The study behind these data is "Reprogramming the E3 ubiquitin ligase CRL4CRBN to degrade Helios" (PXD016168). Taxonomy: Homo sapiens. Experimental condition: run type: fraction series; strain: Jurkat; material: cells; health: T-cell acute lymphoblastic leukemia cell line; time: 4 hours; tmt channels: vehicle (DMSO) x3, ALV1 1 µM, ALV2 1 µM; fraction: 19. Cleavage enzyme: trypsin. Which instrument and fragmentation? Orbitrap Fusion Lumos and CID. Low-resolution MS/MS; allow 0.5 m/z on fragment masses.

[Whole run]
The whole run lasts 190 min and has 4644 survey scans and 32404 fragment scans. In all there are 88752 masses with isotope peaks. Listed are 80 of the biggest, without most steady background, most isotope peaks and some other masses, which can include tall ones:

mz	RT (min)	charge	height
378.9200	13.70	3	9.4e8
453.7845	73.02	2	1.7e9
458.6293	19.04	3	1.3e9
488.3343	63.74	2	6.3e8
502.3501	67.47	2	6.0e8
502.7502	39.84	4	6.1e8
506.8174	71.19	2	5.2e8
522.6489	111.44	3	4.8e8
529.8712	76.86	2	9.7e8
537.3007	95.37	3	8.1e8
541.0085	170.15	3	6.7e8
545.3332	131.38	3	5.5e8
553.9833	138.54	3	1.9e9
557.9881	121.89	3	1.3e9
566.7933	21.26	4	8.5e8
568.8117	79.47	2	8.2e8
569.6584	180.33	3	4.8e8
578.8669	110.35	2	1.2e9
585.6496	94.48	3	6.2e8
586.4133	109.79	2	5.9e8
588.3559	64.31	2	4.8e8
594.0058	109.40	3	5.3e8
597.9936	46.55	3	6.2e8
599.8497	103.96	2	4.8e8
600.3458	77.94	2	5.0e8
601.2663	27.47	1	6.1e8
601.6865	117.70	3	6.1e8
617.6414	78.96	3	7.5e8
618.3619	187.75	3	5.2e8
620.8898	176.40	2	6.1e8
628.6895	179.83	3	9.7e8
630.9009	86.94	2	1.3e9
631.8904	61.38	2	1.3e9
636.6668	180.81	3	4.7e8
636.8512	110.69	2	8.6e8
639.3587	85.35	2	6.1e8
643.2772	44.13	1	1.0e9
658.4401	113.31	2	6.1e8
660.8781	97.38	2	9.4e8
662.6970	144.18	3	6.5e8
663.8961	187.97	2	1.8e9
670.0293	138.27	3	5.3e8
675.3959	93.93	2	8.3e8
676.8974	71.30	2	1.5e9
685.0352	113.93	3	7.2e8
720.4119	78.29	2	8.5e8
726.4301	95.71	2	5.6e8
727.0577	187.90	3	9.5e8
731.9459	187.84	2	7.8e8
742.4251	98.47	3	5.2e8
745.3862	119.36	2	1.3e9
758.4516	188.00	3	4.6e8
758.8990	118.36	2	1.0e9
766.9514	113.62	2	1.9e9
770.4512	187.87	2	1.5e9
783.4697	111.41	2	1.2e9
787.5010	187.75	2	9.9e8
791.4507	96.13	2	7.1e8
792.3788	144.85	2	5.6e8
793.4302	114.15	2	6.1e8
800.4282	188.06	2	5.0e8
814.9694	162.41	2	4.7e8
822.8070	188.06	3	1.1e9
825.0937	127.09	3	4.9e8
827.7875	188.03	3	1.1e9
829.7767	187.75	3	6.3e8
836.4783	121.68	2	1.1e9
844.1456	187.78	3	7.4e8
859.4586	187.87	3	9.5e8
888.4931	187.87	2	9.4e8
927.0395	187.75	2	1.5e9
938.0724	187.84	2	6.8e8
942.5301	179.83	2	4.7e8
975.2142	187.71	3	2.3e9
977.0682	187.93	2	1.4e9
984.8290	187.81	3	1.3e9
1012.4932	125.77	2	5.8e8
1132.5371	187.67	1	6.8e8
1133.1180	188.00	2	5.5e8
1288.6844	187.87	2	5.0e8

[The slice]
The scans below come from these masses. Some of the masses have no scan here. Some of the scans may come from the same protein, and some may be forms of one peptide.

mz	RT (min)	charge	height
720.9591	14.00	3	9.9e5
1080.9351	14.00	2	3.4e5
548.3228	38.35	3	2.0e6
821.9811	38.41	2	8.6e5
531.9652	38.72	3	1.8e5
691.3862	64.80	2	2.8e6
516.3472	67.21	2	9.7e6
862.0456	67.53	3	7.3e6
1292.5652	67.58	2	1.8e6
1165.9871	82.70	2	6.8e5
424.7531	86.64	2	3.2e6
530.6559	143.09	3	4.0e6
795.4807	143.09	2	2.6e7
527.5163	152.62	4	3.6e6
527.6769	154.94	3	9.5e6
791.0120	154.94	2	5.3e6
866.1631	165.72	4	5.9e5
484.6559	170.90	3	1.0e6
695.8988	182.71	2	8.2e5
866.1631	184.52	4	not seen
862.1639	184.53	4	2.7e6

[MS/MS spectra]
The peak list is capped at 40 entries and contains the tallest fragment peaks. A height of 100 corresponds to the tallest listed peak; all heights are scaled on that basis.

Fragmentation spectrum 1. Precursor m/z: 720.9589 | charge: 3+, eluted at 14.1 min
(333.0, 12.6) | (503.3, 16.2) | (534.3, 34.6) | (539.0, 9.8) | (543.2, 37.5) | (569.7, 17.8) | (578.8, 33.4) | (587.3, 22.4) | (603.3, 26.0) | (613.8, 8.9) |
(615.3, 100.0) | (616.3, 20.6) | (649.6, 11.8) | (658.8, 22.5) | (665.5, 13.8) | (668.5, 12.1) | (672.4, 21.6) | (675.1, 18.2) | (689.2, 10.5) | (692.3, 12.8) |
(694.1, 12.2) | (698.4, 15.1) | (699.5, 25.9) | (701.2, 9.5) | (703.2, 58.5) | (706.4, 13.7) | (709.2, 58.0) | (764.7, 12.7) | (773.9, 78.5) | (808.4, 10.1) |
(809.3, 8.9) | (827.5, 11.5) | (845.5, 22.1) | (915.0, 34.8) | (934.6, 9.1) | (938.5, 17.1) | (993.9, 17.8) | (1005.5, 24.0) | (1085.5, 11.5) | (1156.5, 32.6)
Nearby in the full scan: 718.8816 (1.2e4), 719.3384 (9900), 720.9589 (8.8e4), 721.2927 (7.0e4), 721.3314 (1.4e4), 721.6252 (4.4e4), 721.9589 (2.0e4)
Match: (+229.16)-DC(+57.02)C(+57.02)GSEM(+15.99)AC(+57.02)ETPNAGTR (very strong)
From: DDB1- and CUL4-associated factor 5 (DCAF5, Q96JK2)
Ions assigned: 615.3 = y6, 773.9 = b11 2+, 543.2 = b7 2+, 915.0 = b14 2+, 578.8 = b8 2+, 1156.5 = b8, 603.3 = y11-H2O 2+, 699.5 = y7-NH3, 1005.5 = y9, 658.8 = b9 2+, 845.5 = y8, 616.3 = y6 isotope, 569.7 = b8-H2O 2+, 993.9 = b16 2+, 938.5 = b6, 503.3 = y9 2+, 698.4 = y7-H2O, 1085.5 = b7, 827.5 = y8-H2O, 539.0 = y10 2+, 934.6 = b15-H2O 2+

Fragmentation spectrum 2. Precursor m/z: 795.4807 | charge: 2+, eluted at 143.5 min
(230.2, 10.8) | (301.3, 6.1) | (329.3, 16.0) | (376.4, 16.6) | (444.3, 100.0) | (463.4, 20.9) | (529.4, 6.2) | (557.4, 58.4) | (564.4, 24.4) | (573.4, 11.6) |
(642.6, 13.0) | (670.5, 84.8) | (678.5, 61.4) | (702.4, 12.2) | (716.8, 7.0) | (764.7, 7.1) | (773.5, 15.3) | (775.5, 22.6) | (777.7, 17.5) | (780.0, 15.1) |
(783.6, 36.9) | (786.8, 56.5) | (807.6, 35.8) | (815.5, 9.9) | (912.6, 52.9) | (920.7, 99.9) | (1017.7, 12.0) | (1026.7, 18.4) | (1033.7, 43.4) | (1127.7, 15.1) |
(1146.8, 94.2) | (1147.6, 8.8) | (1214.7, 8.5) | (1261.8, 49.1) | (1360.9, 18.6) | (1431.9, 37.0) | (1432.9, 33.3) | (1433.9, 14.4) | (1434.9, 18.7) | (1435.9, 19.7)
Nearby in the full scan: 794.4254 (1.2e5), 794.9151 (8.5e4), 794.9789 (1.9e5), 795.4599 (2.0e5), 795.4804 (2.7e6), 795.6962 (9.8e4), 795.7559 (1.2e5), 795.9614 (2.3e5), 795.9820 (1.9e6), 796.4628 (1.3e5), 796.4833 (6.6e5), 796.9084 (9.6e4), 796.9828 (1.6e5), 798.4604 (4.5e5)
Match: (+229.16)-VDLILENTSK(+229.16) (very strong)
From: Ribosome biogenesis protein NOP53 (NOP53, Q9NZM5)
Ions assigned: 444.3 = b2, 920.7 = y6, 1146.8 = y8, 670.5 = b4, 678.5 = y4, 557.4 = b3, 786.8 = p-H2O 2+, 912.6 = b6, 1261.8 = y9, 1033.7 = y7, 783.6 = b5, 807.6 = y5, 564.4 = y3, 463.4 = y2, 1026.7 = b7, 376.4 = y1, 329.3 = b1, 1127.7 = b8, 642.6 = a4, 1147.6 = y8 isotope, 1214.7 = b9, 529.4 = a3, 301.3 = a1

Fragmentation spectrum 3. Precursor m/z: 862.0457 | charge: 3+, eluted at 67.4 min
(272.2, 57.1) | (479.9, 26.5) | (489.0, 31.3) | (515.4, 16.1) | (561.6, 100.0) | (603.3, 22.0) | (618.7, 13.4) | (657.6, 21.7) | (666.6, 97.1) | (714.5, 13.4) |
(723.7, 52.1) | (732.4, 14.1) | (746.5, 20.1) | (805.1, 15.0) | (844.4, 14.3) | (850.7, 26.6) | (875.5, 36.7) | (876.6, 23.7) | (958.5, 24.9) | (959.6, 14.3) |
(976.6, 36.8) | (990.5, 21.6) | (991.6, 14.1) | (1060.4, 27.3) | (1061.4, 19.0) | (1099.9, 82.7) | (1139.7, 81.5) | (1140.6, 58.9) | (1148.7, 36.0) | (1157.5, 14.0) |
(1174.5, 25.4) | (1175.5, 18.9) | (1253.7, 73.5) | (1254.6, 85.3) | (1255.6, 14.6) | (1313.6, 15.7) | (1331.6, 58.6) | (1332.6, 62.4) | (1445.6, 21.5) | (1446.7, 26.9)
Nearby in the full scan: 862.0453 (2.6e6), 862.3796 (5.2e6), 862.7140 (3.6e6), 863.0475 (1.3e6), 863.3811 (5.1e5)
Match: (+229.16)-VSVC(+57.02)AETYNPDEEEEDTDPR (very strong)
From: cAMP-dependent protein kinase type II-alpha regulatory subunit (PRKAR2A, P13861)
Ions assigned: 666.6 = y11 2+, 1099.9 = b17 2+, 1139.7 = b8, 1253.7 = b9, 1140.6 = b8 isotope, 1331.6 = y11, 272.2 = y2, 723.7 = y12 2+, 976.6 = b7, 875.5 = b6, 489.0 = b7 2+, 958.5 = b7-H2O, 876.6 = b6 isotope, 603.3 = y5, 990.5 = y8, 1445.6 = y12, 746.5 = b5, 515.4 = b3, 1313.6 = y11-H2O, 805.1 = y13 2+, 844.4 = y7-NH3, 959.6 = b7-H2O isotope, 732.4 = y6, 714.5 = y12-H2O 2+ or y6-H2O

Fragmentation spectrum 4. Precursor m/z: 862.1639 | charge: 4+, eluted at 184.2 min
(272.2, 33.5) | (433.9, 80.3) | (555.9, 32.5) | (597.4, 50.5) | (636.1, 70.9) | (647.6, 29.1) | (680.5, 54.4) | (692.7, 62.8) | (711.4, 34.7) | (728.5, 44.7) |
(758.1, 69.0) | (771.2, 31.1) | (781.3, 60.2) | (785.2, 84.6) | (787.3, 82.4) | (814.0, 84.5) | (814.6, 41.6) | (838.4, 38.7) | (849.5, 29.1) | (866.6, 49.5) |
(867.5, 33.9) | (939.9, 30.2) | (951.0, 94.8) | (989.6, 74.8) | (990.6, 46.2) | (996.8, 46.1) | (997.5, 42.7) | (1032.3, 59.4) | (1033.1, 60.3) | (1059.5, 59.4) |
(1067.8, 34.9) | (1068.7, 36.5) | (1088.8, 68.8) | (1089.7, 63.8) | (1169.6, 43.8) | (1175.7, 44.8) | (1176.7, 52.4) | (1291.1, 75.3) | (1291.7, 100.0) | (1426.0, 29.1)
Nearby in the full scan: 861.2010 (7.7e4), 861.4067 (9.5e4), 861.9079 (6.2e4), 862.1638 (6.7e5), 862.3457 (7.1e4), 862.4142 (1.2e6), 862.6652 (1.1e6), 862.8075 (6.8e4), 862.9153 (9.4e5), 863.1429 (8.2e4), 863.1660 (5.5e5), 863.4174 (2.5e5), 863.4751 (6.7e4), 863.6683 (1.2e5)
Match: (+229.16)-ESPHGEPFC(+57.02)LANYPSAFHSVMFNPVEPR (very strong)
From: DDB1- and CUL4-associated factor 5 (DCAF5, Q96JK2)
Ions assigned: 785.2 = b12 2+, 433.9 = b6 2+, 1291.1 = y22 2+, 989.6 = y8, 636.1 = b9 2+, 758.1 = b18 3+, 1088.8 = y19 2+ or y9, 692.7 = b10 2+, 1032.3 = y18 2+, 680.5 = b4, 597.4 = y5, 866.6 = b6 or b13 2+, 990.6 = y8 isotope, 996.8 = y17 2+, 1175.7 = y10, 1067.8 = b17 2+, 711.4 = y6, 272.2 = y2, 555.9 = b8 2+, 939.9 = y16 2+

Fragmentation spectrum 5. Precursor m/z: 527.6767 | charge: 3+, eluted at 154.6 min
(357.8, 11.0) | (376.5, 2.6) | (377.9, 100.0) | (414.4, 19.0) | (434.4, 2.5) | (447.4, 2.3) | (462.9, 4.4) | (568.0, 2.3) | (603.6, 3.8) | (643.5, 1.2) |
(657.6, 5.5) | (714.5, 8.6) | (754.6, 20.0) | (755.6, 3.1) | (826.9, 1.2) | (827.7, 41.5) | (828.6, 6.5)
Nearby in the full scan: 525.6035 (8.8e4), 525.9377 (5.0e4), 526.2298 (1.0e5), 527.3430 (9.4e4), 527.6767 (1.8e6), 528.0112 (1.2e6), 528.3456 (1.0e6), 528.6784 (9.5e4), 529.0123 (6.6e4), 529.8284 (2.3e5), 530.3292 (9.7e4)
Match: (+229.16)-SAAAIALPPIAK(+229.16) (very strong)
From: Lipopolysaccharide-responsive and beige-like anchor protein (LRBA, P50851) (or a close relative)
Ions assigned: 377.9 = y5 2+, 827.7 = b7, 754.6 = y5, 414.4 = b7 2+, 357.8 = b6 2+, 714.5 = b6, 828.6 = b7 isotope, 657.6 = y4, 462.9 = b8 2+, 603.6 = b11 2+, 755.6 = y5 isotope, 376.5 = y1, 434.4 = y6 2+, 568.0 = b10 2+, 447.4 = y2, 643.5 = b5

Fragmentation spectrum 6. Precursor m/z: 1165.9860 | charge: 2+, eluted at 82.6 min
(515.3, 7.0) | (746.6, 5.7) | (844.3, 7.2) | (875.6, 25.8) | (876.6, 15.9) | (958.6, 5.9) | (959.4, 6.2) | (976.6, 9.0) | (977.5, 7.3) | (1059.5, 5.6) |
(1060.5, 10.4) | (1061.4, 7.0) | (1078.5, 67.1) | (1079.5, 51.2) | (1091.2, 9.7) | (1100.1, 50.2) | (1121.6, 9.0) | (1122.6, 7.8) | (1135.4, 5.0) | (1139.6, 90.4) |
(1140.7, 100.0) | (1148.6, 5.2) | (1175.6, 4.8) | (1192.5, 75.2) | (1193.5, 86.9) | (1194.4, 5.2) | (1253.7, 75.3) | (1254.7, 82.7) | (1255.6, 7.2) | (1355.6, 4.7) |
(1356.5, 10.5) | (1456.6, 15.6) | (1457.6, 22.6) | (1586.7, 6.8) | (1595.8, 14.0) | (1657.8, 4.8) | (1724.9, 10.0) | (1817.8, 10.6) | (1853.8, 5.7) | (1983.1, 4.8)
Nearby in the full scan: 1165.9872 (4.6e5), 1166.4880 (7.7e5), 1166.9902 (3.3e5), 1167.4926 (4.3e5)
Against scan 3, the neutral mass is about 253.16 Da lighter. Shared peaks include that scan's b3, b5, b6, b7, b8 and b9. Moved by the same mass: scan 3's y11 to 1078.5 (y9 here), y12 to 1192.5 (y10 here).
Match: (+229.16)-VSVC(+57.02)AETYNPDEEEEDTD (strong)
From: cAMP-dependent protein kinase type II-alpha regulatory subunit (PRKAR2A, P13861)
Ions assigned: 1139.6 = b8, 1253.7 = b9, 1192.5 = y10, 1078.5 = y9, 1079.5 = y9 isotope, 875.6 = b6, 876.6 = b6 isotope, 1456.6 = y12, 1060.5 = y9-H2O, 976.6 = b7, 1121.6 = b8-H2O, 1061.4 = y9-H2O isotope, 515.3 = b3, 958.6 = b7-H2O, 746.6 = b5, 1175.6 = y10-NH3, 1355.6 = y11

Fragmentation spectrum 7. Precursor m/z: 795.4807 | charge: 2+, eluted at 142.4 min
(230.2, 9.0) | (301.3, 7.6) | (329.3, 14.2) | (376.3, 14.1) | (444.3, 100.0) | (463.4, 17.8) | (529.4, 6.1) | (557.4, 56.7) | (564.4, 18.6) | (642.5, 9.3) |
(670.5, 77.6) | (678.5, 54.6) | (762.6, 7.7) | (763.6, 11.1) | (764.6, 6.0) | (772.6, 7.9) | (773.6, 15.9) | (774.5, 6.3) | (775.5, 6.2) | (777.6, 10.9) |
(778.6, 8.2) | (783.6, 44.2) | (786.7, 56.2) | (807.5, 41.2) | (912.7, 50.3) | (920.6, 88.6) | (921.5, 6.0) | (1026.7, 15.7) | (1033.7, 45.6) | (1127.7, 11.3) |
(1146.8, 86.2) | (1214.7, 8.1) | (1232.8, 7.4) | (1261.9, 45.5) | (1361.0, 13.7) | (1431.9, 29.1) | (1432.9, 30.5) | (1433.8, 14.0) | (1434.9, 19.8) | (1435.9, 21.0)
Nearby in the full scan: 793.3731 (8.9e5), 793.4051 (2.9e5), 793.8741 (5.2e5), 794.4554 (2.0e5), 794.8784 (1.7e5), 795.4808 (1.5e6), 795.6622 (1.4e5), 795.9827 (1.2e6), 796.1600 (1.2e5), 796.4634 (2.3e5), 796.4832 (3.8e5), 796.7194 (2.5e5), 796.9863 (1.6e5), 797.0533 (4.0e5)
The same precursor as scan 2. Recurring here: that scan's y2, y3, y4, y5, y6, y7, y8 and y9.
Match: (+229.16)-VDLILENTSK(+229.16) (very strong)
From: Ribosome biogenesis protein NOP53 (NOP53, Q9NZM5)
Ions assigned: 444.3 = b2, 920.6 = y6, 1146.8 = y8, 670.5 = b4, 557.4 = b3, 786.7 = p-H2O 2+, 678.5 = y4, 912.7 = b6, 1033.7 = y7, 1261.9 = y9, 783.6 = b5, 807.5 = y5, 564.4 = y3, 463.4 = y2, 1026.7 = b7, 329.3 = b1, 376.3 = y1, 1127.7 = b8, 642.5 = a4, 1214.7 = b9, 301.3 = a1, 529.4 = a3, 921.5 = y6 isotope

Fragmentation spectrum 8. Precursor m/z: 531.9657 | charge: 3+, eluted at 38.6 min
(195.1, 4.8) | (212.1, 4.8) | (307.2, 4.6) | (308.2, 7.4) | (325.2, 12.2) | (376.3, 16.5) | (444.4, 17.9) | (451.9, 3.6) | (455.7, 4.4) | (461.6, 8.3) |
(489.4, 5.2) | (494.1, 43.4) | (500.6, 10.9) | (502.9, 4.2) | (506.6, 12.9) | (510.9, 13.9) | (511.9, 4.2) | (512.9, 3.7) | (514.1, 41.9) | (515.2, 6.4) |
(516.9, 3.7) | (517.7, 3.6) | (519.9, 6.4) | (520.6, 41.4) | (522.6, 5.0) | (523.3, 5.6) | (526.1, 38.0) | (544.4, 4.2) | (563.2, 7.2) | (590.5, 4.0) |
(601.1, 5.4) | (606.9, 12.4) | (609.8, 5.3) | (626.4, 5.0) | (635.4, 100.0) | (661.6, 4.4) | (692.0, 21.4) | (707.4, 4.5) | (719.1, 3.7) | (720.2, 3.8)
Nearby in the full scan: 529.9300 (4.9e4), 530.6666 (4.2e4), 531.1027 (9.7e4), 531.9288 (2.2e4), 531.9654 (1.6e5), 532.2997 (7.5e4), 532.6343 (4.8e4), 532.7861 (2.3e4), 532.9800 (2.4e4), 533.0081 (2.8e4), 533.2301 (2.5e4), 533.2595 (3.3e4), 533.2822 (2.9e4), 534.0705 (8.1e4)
Match: NPLGSTHPEATLK(+229.16) (very strong)
From: Lipopolysaccharide-responsive and beige-like anchor protein (LRBA, P50851)
Ions assigned: 635.4 = y10 2+, 494.1 = y12 3+ or b10-H2O 2+, 526.1 = p-H2O 3+, 692.0 = y11 2+, 444.4 = y6 2+, 376.3 = y1, 606.9 = y9 2+, 325.2 = b3, 461.6 = y11 3+, 308.2 = b3-NH3, 609.8 = b12 2+, 489.4 = y2, 212.1 = b2, 195.1 = b2-NH3, 307.2 = b3-H2O, 707.4 = b7, 661.6 = y4, 502.9 = b10 2+, 590.5 = y3

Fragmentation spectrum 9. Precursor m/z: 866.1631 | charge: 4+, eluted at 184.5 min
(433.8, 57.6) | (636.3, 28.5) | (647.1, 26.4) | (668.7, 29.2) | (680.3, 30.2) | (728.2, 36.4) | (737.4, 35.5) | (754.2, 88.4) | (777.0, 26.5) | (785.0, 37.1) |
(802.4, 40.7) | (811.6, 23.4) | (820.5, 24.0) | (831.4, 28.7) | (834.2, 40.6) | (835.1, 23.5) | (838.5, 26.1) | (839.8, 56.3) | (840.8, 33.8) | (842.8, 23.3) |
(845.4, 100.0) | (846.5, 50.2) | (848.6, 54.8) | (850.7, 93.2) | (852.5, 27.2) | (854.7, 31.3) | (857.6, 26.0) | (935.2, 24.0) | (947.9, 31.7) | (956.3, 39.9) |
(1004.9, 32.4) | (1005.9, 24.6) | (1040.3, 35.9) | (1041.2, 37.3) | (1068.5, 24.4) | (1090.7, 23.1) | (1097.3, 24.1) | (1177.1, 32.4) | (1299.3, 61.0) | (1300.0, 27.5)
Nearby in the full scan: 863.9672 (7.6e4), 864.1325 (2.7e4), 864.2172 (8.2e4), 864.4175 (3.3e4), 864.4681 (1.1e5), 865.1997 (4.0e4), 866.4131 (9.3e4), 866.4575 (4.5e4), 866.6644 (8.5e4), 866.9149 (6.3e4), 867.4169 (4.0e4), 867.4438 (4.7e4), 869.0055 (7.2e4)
Relative to scan 4, this peptide measures about 16.00 Da heavier. Shared peaks include scan 4's b4 and b6 2+. Moved by the same mass, divided by the ion's charge: that scan's y16 2+ to 947.9, y17 2+ to 1004.9, y18 2+ to 1040.3.
Match: (+229.16)-ESPHGEPFC(+57.02)LANYPSAFHSVM(+15.99)FNPVEPR (strong)
From: DDB1- and CUL4-associated factor 5 (DCAF5, Q96JK2)
Ions assigned: 433.8 = b6 2+, 834.2 = y21 3+, 785.0 = b12 2+ or y20 3+, 728.2 = b11 2+, 1040.3 = y18 2+, 737.4 = b5, 1004.9 = y17 2+, 947.9 = y16 2+, 680.3 = b4, 838.5 = a6

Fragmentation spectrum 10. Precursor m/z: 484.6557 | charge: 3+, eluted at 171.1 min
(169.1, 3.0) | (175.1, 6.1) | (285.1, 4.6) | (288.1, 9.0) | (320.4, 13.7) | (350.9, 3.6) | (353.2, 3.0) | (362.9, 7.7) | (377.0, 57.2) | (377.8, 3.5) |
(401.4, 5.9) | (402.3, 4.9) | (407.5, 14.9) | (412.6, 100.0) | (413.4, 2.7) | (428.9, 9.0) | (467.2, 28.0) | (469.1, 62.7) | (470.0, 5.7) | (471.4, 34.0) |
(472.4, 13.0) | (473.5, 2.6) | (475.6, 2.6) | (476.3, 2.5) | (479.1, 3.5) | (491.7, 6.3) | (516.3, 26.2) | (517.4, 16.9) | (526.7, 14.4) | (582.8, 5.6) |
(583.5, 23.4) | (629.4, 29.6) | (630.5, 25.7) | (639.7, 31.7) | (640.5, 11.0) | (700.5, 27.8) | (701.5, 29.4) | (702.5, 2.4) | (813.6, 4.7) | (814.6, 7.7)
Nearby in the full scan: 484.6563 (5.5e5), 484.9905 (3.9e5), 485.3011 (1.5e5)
Match: K(+229.16)LPAIALDLLR (strong); (+229.16)-KLPAIALDLLR (very weak)
From: Myb-binding protein 1A (MYBBP1A, Q9BQG0)
Ions assigned, taking the likeliest candidate: 412.6 = b6 2+, 469.1 = b7 2+, 377.0 = b5 2+, 471.4 = b2, 639.7 = b10 2+, 629.4 = y5, 700.5 = y6, 516.3 = y4, 407.5 = y7 2+, 526.7 = b8 2+, 320.4 = b4 2+, 472.4 = b2 isotope, 288.1 = y2, 175.1 = y1, 401.4 = y3, 582.8 = b9 2+, 813.6 = y7, 350.9 = y6 2+

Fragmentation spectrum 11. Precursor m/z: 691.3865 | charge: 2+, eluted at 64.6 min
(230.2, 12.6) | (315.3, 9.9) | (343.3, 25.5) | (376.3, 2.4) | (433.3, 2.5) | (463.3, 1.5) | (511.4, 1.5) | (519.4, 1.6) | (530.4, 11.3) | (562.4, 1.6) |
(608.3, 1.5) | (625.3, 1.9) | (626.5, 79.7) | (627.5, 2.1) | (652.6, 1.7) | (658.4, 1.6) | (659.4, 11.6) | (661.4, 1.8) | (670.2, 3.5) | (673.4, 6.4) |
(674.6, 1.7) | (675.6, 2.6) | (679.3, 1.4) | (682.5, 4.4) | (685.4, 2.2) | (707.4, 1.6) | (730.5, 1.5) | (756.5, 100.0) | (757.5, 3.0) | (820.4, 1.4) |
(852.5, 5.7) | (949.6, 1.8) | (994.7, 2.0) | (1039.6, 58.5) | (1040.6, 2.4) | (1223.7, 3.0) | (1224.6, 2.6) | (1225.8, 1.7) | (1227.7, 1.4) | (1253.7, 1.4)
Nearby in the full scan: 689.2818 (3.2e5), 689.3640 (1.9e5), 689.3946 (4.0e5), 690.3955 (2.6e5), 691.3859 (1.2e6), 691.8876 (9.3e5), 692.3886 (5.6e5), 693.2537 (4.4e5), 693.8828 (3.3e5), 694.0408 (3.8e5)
Match: (+229.16)-IPADPEAGGIGR (strong)
From: DDB1- and CUL4-associated factor 5 (DCAF5, Q96JK2)
Ions assigned: 756.5 = y8, 626.5 = b4, 1039.6 = y11, 343.3 = b1, 659.4 = y7, 530.4 = y6, 315.3 = a1, 852.5 = b6, 682.5 = p-H2O 2+, 757.5 = y8 isotope, 1040.6 = y11 isotope, 627.5 = b4 isotope, 511.4 = b3

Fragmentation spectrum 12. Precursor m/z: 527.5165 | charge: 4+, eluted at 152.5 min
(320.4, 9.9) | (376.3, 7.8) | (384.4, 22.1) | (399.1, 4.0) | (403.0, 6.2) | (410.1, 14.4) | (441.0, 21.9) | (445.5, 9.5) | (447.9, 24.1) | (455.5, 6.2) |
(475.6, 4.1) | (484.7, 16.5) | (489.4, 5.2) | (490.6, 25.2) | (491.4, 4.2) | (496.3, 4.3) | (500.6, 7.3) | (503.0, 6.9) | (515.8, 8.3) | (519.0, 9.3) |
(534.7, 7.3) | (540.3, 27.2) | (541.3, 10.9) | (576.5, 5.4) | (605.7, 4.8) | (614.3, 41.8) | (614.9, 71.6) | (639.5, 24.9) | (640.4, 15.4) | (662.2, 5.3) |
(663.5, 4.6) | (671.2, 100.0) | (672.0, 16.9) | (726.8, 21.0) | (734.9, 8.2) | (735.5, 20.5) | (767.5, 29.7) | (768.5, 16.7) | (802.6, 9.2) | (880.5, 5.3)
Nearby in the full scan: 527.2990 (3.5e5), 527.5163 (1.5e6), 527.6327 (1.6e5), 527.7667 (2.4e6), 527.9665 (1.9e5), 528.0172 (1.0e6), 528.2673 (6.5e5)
Match: (+229.16)-YFVQLC(+57.02)SALEHMHSR (very strong)
From: Serine/threonine-protein kinase Nek7 (NEK7, Q8TDX7)
Ions assigned: 671.2 = y11 2+, 614.3 = y10 2+, 767.5 = b4, 540.3 = b2, 490.6 = y12 3+ or y8 2+, 639.5 = b3, 447.9 = y11 3+, 384.4 = b4 2+, 441.0 = b5 2+, 768.5 = b4 isotope, 410.1 = y10 3+, 541.3 = b2 isotope, 320.4 = b3 2+, 734.9 = y12 2+, 455.5 = y7 2+, 880.5 = b5

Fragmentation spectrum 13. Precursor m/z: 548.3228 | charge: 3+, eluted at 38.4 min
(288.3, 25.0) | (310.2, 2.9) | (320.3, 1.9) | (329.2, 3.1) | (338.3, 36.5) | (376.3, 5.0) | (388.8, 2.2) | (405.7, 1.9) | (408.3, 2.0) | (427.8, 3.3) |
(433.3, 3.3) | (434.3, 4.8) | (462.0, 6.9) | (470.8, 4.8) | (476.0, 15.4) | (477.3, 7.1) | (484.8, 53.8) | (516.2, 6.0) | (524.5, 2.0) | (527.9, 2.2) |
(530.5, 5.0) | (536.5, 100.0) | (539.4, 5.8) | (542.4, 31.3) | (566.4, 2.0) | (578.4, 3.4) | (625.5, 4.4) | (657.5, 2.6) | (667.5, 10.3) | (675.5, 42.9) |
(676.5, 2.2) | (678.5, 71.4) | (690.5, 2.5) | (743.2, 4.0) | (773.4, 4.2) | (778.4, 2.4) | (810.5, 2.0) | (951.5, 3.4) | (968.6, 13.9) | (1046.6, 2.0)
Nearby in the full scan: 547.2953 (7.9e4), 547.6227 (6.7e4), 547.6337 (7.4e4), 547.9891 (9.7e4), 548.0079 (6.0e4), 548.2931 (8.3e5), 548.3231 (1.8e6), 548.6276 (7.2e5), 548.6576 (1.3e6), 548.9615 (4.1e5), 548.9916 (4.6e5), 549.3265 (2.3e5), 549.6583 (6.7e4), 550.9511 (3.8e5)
Match: (+229.16)-VPAQANGTPTTK(+229.16) (very strong)
From: Myb-binding protein 1A (MYBBP1A, Q9BQG0)
Ions assigned: 678.5 = b5-H2O, 484.8 = b8 2+, 675.5 = y4, 338.3 = y4 2+, 542.4 = p-H2O 3+, 476.0 = b8-H2O 2+, 968.6 = b8, 477.3 = y2, 376.3 = y1, 434.3 = b7 2+, 951.5 = b8-NH3, 578.4 = y3, 329.2 = b1, 657.5 = y4-H2O, 388.8 = y5 2+, 676.5 = y4 isotope, 810.5 = b6

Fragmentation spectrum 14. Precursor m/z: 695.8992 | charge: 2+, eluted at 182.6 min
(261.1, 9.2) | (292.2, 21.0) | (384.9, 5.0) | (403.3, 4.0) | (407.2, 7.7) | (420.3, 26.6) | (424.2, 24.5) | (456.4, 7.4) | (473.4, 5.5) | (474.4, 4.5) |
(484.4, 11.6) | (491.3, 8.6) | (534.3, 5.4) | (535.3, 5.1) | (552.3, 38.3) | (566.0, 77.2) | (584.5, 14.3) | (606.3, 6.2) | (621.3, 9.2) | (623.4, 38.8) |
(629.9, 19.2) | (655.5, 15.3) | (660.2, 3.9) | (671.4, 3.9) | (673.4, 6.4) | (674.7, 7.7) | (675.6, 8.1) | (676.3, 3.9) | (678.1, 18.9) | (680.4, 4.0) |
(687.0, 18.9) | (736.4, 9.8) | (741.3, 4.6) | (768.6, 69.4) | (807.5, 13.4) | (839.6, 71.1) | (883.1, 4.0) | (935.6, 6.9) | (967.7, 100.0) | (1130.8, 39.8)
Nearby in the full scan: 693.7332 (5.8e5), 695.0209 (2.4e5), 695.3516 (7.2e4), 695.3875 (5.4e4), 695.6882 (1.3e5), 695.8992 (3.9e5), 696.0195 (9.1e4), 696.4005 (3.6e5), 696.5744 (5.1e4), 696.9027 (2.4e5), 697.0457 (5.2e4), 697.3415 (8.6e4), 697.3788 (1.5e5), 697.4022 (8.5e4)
Match: (+229.16)-LLQALAQYQN (very strong)
From: Myb-binding protein 1A (MYBBP1A, Q9BQG0)
Ions assigned: 967.7 = b7, 839.6 = b6, 768.6 = b5, 1130.8 = b8, 623.4 = y5, 552.3 = y4, 424.2 = y3, 687.0 = p-H2O 2+, 655.5 = b4, 584.5 = b3, 807.5 = y7, 736.4 = y6, 261.1 = y2, 407.2 = y3-NH3, 456.4 = b2, 935.6 = y8, 606.3 = y5-NH3, 534.3 = y4-H2O

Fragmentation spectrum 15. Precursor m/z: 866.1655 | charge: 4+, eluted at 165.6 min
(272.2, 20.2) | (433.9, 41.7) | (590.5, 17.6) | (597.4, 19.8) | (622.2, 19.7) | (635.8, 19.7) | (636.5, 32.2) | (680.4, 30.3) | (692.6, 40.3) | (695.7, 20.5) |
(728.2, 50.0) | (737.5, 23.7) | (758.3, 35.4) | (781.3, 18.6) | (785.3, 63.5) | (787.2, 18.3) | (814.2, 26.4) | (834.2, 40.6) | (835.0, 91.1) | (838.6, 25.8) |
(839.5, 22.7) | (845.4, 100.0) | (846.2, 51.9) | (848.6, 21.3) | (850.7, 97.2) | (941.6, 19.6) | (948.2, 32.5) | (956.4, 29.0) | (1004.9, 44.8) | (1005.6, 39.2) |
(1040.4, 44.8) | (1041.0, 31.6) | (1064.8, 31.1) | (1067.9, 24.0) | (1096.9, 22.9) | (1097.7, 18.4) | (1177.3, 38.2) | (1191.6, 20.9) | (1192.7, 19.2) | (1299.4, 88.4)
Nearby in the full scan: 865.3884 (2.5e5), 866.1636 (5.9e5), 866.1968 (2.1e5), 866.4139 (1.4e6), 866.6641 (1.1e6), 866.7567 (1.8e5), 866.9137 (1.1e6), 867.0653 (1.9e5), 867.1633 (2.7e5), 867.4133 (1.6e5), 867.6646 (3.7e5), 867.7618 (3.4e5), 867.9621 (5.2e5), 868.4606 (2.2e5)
The same precursor as scan 9, but 19 min earlier. The peaks in common include scan 9's b4, b5, b6 2+, b11 2+, y17 2+ and y18 2+.
Match: (+229.16)-ESPHGEPFC(+57.02)LANYPSAFHSVM(+15.99)FNPVEPR (strong)
From: DDB1- and CUL4-associated factor 5 (DCAF5, Q96JK2)
Ions assigned: 728.2 = b11 2+, 1004.9 = y17 2+, 1040.4 = y18 2+, 433.9 = b6 2+, 692.6 = b10 2+, 1005.6 = y8, 680.4 = b4, 838.6 = a6, 1067.9 = b17 2+, 737.5 = b5, 1096.9 = y19 2+ or b27 3+, 1191.6 = y10, 272.2 = y2, 597.4 = y5, 635.8 = b9 2+, 1192.7 = y10 isotope, 787.2 = b19 3+

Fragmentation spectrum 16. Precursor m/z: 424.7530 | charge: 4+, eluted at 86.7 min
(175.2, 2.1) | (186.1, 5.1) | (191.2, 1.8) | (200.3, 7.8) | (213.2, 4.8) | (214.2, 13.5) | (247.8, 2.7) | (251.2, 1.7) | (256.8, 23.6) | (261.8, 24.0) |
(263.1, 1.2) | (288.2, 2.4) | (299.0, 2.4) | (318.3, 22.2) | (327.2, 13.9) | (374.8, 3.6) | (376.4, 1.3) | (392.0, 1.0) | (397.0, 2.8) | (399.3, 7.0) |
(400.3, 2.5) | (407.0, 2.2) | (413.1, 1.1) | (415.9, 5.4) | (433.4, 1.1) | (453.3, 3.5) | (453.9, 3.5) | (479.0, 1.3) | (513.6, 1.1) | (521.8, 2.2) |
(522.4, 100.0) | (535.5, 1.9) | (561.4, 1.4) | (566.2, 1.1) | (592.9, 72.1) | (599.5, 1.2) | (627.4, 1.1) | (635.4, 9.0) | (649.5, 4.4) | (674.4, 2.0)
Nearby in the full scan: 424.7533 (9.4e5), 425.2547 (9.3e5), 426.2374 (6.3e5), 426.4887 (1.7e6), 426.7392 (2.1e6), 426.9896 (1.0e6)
Match: (+229.16)-RLPPVLYDIHSR selected as M+1 (moderate)
From: DDB1- and CUL4-associated factor 5 (DCAF5, Q96JK2), if the peptide is right
Ions assigned: 592.9 = b8 2+, 256.8 = y4 2+, 200.3 = y3 2+, 399.3 = y3, 453.3 = b6 2+, 397.0 = b5 2+, 400.3 = y3 isotope, 175.2 = y1

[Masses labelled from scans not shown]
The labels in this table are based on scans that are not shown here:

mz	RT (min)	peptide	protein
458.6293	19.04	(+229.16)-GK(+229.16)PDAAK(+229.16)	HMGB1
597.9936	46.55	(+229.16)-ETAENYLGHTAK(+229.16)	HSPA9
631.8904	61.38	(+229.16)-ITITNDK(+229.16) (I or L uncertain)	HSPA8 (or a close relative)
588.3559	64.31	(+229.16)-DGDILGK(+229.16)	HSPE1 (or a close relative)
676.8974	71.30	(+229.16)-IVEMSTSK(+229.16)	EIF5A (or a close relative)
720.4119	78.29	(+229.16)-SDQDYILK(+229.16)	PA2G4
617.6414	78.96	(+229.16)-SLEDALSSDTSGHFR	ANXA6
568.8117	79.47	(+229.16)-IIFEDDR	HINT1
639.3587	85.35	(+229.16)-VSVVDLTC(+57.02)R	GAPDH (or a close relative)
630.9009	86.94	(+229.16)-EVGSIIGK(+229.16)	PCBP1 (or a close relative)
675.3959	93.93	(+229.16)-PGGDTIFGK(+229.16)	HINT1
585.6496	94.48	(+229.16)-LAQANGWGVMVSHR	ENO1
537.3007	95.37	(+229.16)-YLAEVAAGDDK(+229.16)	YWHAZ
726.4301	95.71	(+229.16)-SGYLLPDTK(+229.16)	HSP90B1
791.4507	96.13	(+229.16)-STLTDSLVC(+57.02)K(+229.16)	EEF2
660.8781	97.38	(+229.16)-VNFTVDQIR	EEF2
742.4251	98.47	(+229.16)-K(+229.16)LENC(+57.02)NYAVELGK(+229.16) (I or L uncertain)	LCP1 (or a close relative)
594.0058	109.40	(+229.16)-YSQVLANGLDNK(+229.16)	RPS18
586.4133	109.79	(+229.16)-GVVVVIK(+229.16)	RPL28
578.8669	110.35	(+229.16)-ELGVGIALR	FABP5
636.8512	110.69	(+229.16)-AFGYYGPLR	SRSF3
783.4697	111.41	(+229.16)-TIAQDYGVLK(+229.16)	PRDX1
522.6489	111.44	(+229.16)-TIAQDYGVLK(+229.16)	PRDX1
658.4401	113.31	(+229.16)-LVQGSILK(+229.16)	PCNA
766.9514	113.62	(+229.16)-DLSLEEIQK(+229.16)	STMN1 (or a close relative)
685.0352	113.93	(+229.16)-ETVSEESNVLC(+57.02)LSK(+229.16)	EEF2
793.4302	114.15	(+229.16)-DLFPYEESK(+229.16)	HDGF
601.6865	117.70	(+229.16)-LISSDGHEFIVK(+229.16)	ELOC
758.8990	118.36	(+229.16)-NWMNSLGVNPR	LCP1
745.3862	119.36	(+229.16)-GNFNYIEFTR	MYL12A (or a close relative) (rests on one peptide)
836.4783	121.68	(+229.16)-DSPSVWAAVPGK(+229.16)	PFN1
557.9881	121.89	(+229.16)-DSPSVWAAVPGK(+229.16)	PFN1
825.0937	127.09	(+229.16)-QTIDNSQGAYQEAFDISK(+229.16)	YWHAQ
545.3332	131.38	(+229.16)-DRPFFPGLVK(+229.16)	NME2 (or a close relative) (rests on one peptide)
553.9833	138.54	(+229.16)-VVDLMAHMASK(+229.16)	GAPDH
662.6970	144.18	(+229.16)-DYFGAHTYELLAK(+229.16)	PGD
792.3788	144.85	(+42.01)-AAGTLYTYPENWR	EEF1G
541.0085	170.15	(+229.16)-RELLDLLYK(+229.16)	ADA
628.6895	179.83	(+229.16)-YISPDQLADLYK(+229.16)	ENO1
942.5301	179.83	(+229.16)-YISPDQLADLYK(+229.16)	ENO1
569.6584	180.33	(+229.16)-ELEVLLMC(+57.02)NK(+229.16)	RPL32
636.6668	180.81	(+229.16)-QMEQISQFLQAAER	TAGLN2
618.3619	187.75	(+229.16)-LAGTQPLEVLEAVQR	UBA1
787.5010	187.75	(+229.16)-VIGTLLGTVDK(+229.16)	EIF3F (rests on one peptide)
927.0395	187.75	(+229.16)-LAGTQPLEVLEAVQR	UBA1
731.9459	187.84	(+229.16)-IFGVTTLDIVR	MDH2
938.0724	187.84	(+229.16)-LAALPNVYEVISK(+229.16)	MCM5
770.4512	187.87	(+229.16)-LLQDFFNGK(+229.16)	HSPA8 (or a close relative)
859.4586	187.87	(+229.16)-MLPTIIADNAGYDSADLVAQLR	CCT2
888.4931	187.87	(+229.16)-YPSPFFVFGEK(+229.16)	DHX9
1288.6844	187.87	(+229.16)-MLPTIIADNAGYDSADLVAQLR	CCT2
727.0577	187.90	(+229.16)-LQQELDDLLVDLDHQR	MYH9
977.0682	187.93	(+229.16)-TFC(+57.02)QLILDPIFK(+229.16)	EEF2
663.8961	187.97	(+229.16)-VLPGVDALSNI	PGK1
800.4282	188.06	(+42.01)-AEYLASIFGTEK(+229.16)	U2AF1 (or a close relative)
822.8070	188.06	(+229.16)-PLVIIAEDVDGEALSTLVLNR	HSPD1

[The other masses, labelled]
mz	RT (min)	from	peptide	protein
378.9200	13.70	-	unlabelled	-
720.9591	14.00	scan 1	(+229.16)-DC(+57.02)C(+57.02)GSEM(+15.99)AC(+57.02)ETPNAGTR	DCAF5
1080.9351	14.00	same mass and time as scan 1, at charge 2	(+229.16)-DC(+57.02)C(+57.02)GSEM(+15.99)AC(+57.02)ETPNAGTR	DCAF5
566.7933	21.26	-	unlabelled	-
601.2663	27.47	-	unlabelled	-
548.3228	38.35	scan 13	(+229.16)-VPAQANGTPTTK(+229.16)	MYBBP1A
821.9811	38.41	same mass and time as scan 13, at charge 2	(+229.16)-VPAQANGTPTTK(+229.16)	MYBBP1A
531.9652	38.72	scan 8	NPLGSTHPEATLK(+229.16)	LRBA
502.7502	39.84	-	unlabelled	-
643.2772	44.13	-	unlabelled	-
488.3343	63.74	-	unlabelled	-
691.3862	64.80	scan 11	(+229.16)-IPADPEAGGIGR	DCAF5
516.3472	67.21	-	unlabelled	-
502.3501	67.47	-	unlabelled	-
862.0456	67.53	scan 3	(+229.16)-VSVC(+57.02)AETYNPDEEEEDTDPR	PRKAR2A
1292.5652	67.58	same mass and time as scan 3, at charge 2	(+229.16)-VSVC(+57.02)AETYNPDEEEEDTDPR	PRKAR2A
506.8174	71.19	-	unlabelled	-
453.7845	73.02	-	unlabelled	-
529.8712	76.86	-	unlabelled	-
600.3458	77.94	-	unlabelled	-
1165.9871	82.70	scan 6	(+229.16)-VSVC(+57.02)AETYNPDEEEEDTD	PRKAR2A
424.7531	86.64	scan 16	(+229.16)-RLPPVLYDIHSR selected as M+1 (uncertain)	DCAF5, if the peptide is right
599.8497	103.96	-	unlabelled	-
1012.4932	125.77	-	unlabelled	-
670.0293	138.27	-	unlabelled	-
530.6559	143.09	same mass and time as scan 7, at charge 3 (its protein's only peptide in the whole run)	(+229.16)-VDLILENTSK(+229.16)	NOP53 (rests on one peptide)
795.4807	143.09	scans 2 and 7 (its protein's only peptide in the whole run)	(+229.16)-VDLILENTSK(+229.16)	NOP53 (rests on one peptide)
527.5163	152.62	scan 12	(+229.16)-YFVQLC(+57.02)SALEHMHSR	NEK7
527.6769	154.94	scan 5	(+229.16)-SAAAIALPPIAK(+229.16)	LRBA (or a close relative)
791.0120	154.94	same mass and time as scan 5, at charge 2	(+229.16)-SAAAIALPPIAK(+229.16)	LRBA (or a close relative)
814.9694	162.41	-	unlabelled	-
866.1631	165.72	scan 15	(+229.16)-ESPHGEPFC(+57.02)LANYPSAFHSVM(+15.99)FNPVEPR	DCAF5
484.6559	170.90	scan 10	K(+229.16)LPAIALDLLR (site uncertain)	MYBBP1A
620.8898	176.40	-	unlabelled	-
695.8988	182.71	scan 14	(+229.16)-LLQALAQYQN	MYBBP1A
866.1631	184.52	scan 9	(+229.16)-ESPHGEPFC(+57.02)LANYPSAFHSVM(+15.99)FNPVEPR	DCAF5
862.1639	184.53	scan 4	(+229.16)-ESPHGEPFC(+57.02)LANYPSAFHSVMFNPVEPR	DCAF5
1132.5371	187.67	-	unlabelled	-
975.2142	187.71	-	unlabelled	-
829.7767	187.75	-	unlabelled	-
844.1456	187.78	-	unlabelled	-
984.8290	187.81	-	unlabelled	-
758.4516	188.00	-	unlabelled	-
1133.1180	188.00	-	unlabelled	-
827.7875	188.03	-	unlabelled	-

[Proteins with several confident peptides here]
- Scans 1, 4, 9, 11 and 15: 3 peptides of DDB1- and CUL4-associated factor 5 (DCAF5, Q96JK2). These scans cover residues 174-201, 309-320 and 882-898 of its 942 residues. Scan 16 may belong here too.
- Scans 3 and 6: 2 peptides of cAMP-dependent protein kinase type II-alpha regulatory subunit (PRKAR2A, P13861). These scans cover residues 98-117 of its 404 residues.
- Scans 5 and 8: 2 peptides of Lipopolysaccharide-responsive and beige-like anchor protein (LRBA, P50851). These scans cover residues 213-224 and 1998-2010 of its 2863 residues. 1 of the peptides could also come from a close relative.
- Scans 10, 13 and 14: 3 peptides of Myb-binding protein 1A (MYBBP1A, Q9BQG0). These scans cover residues 162-171, 263-273 and 1220-1231 of its 1328 residues.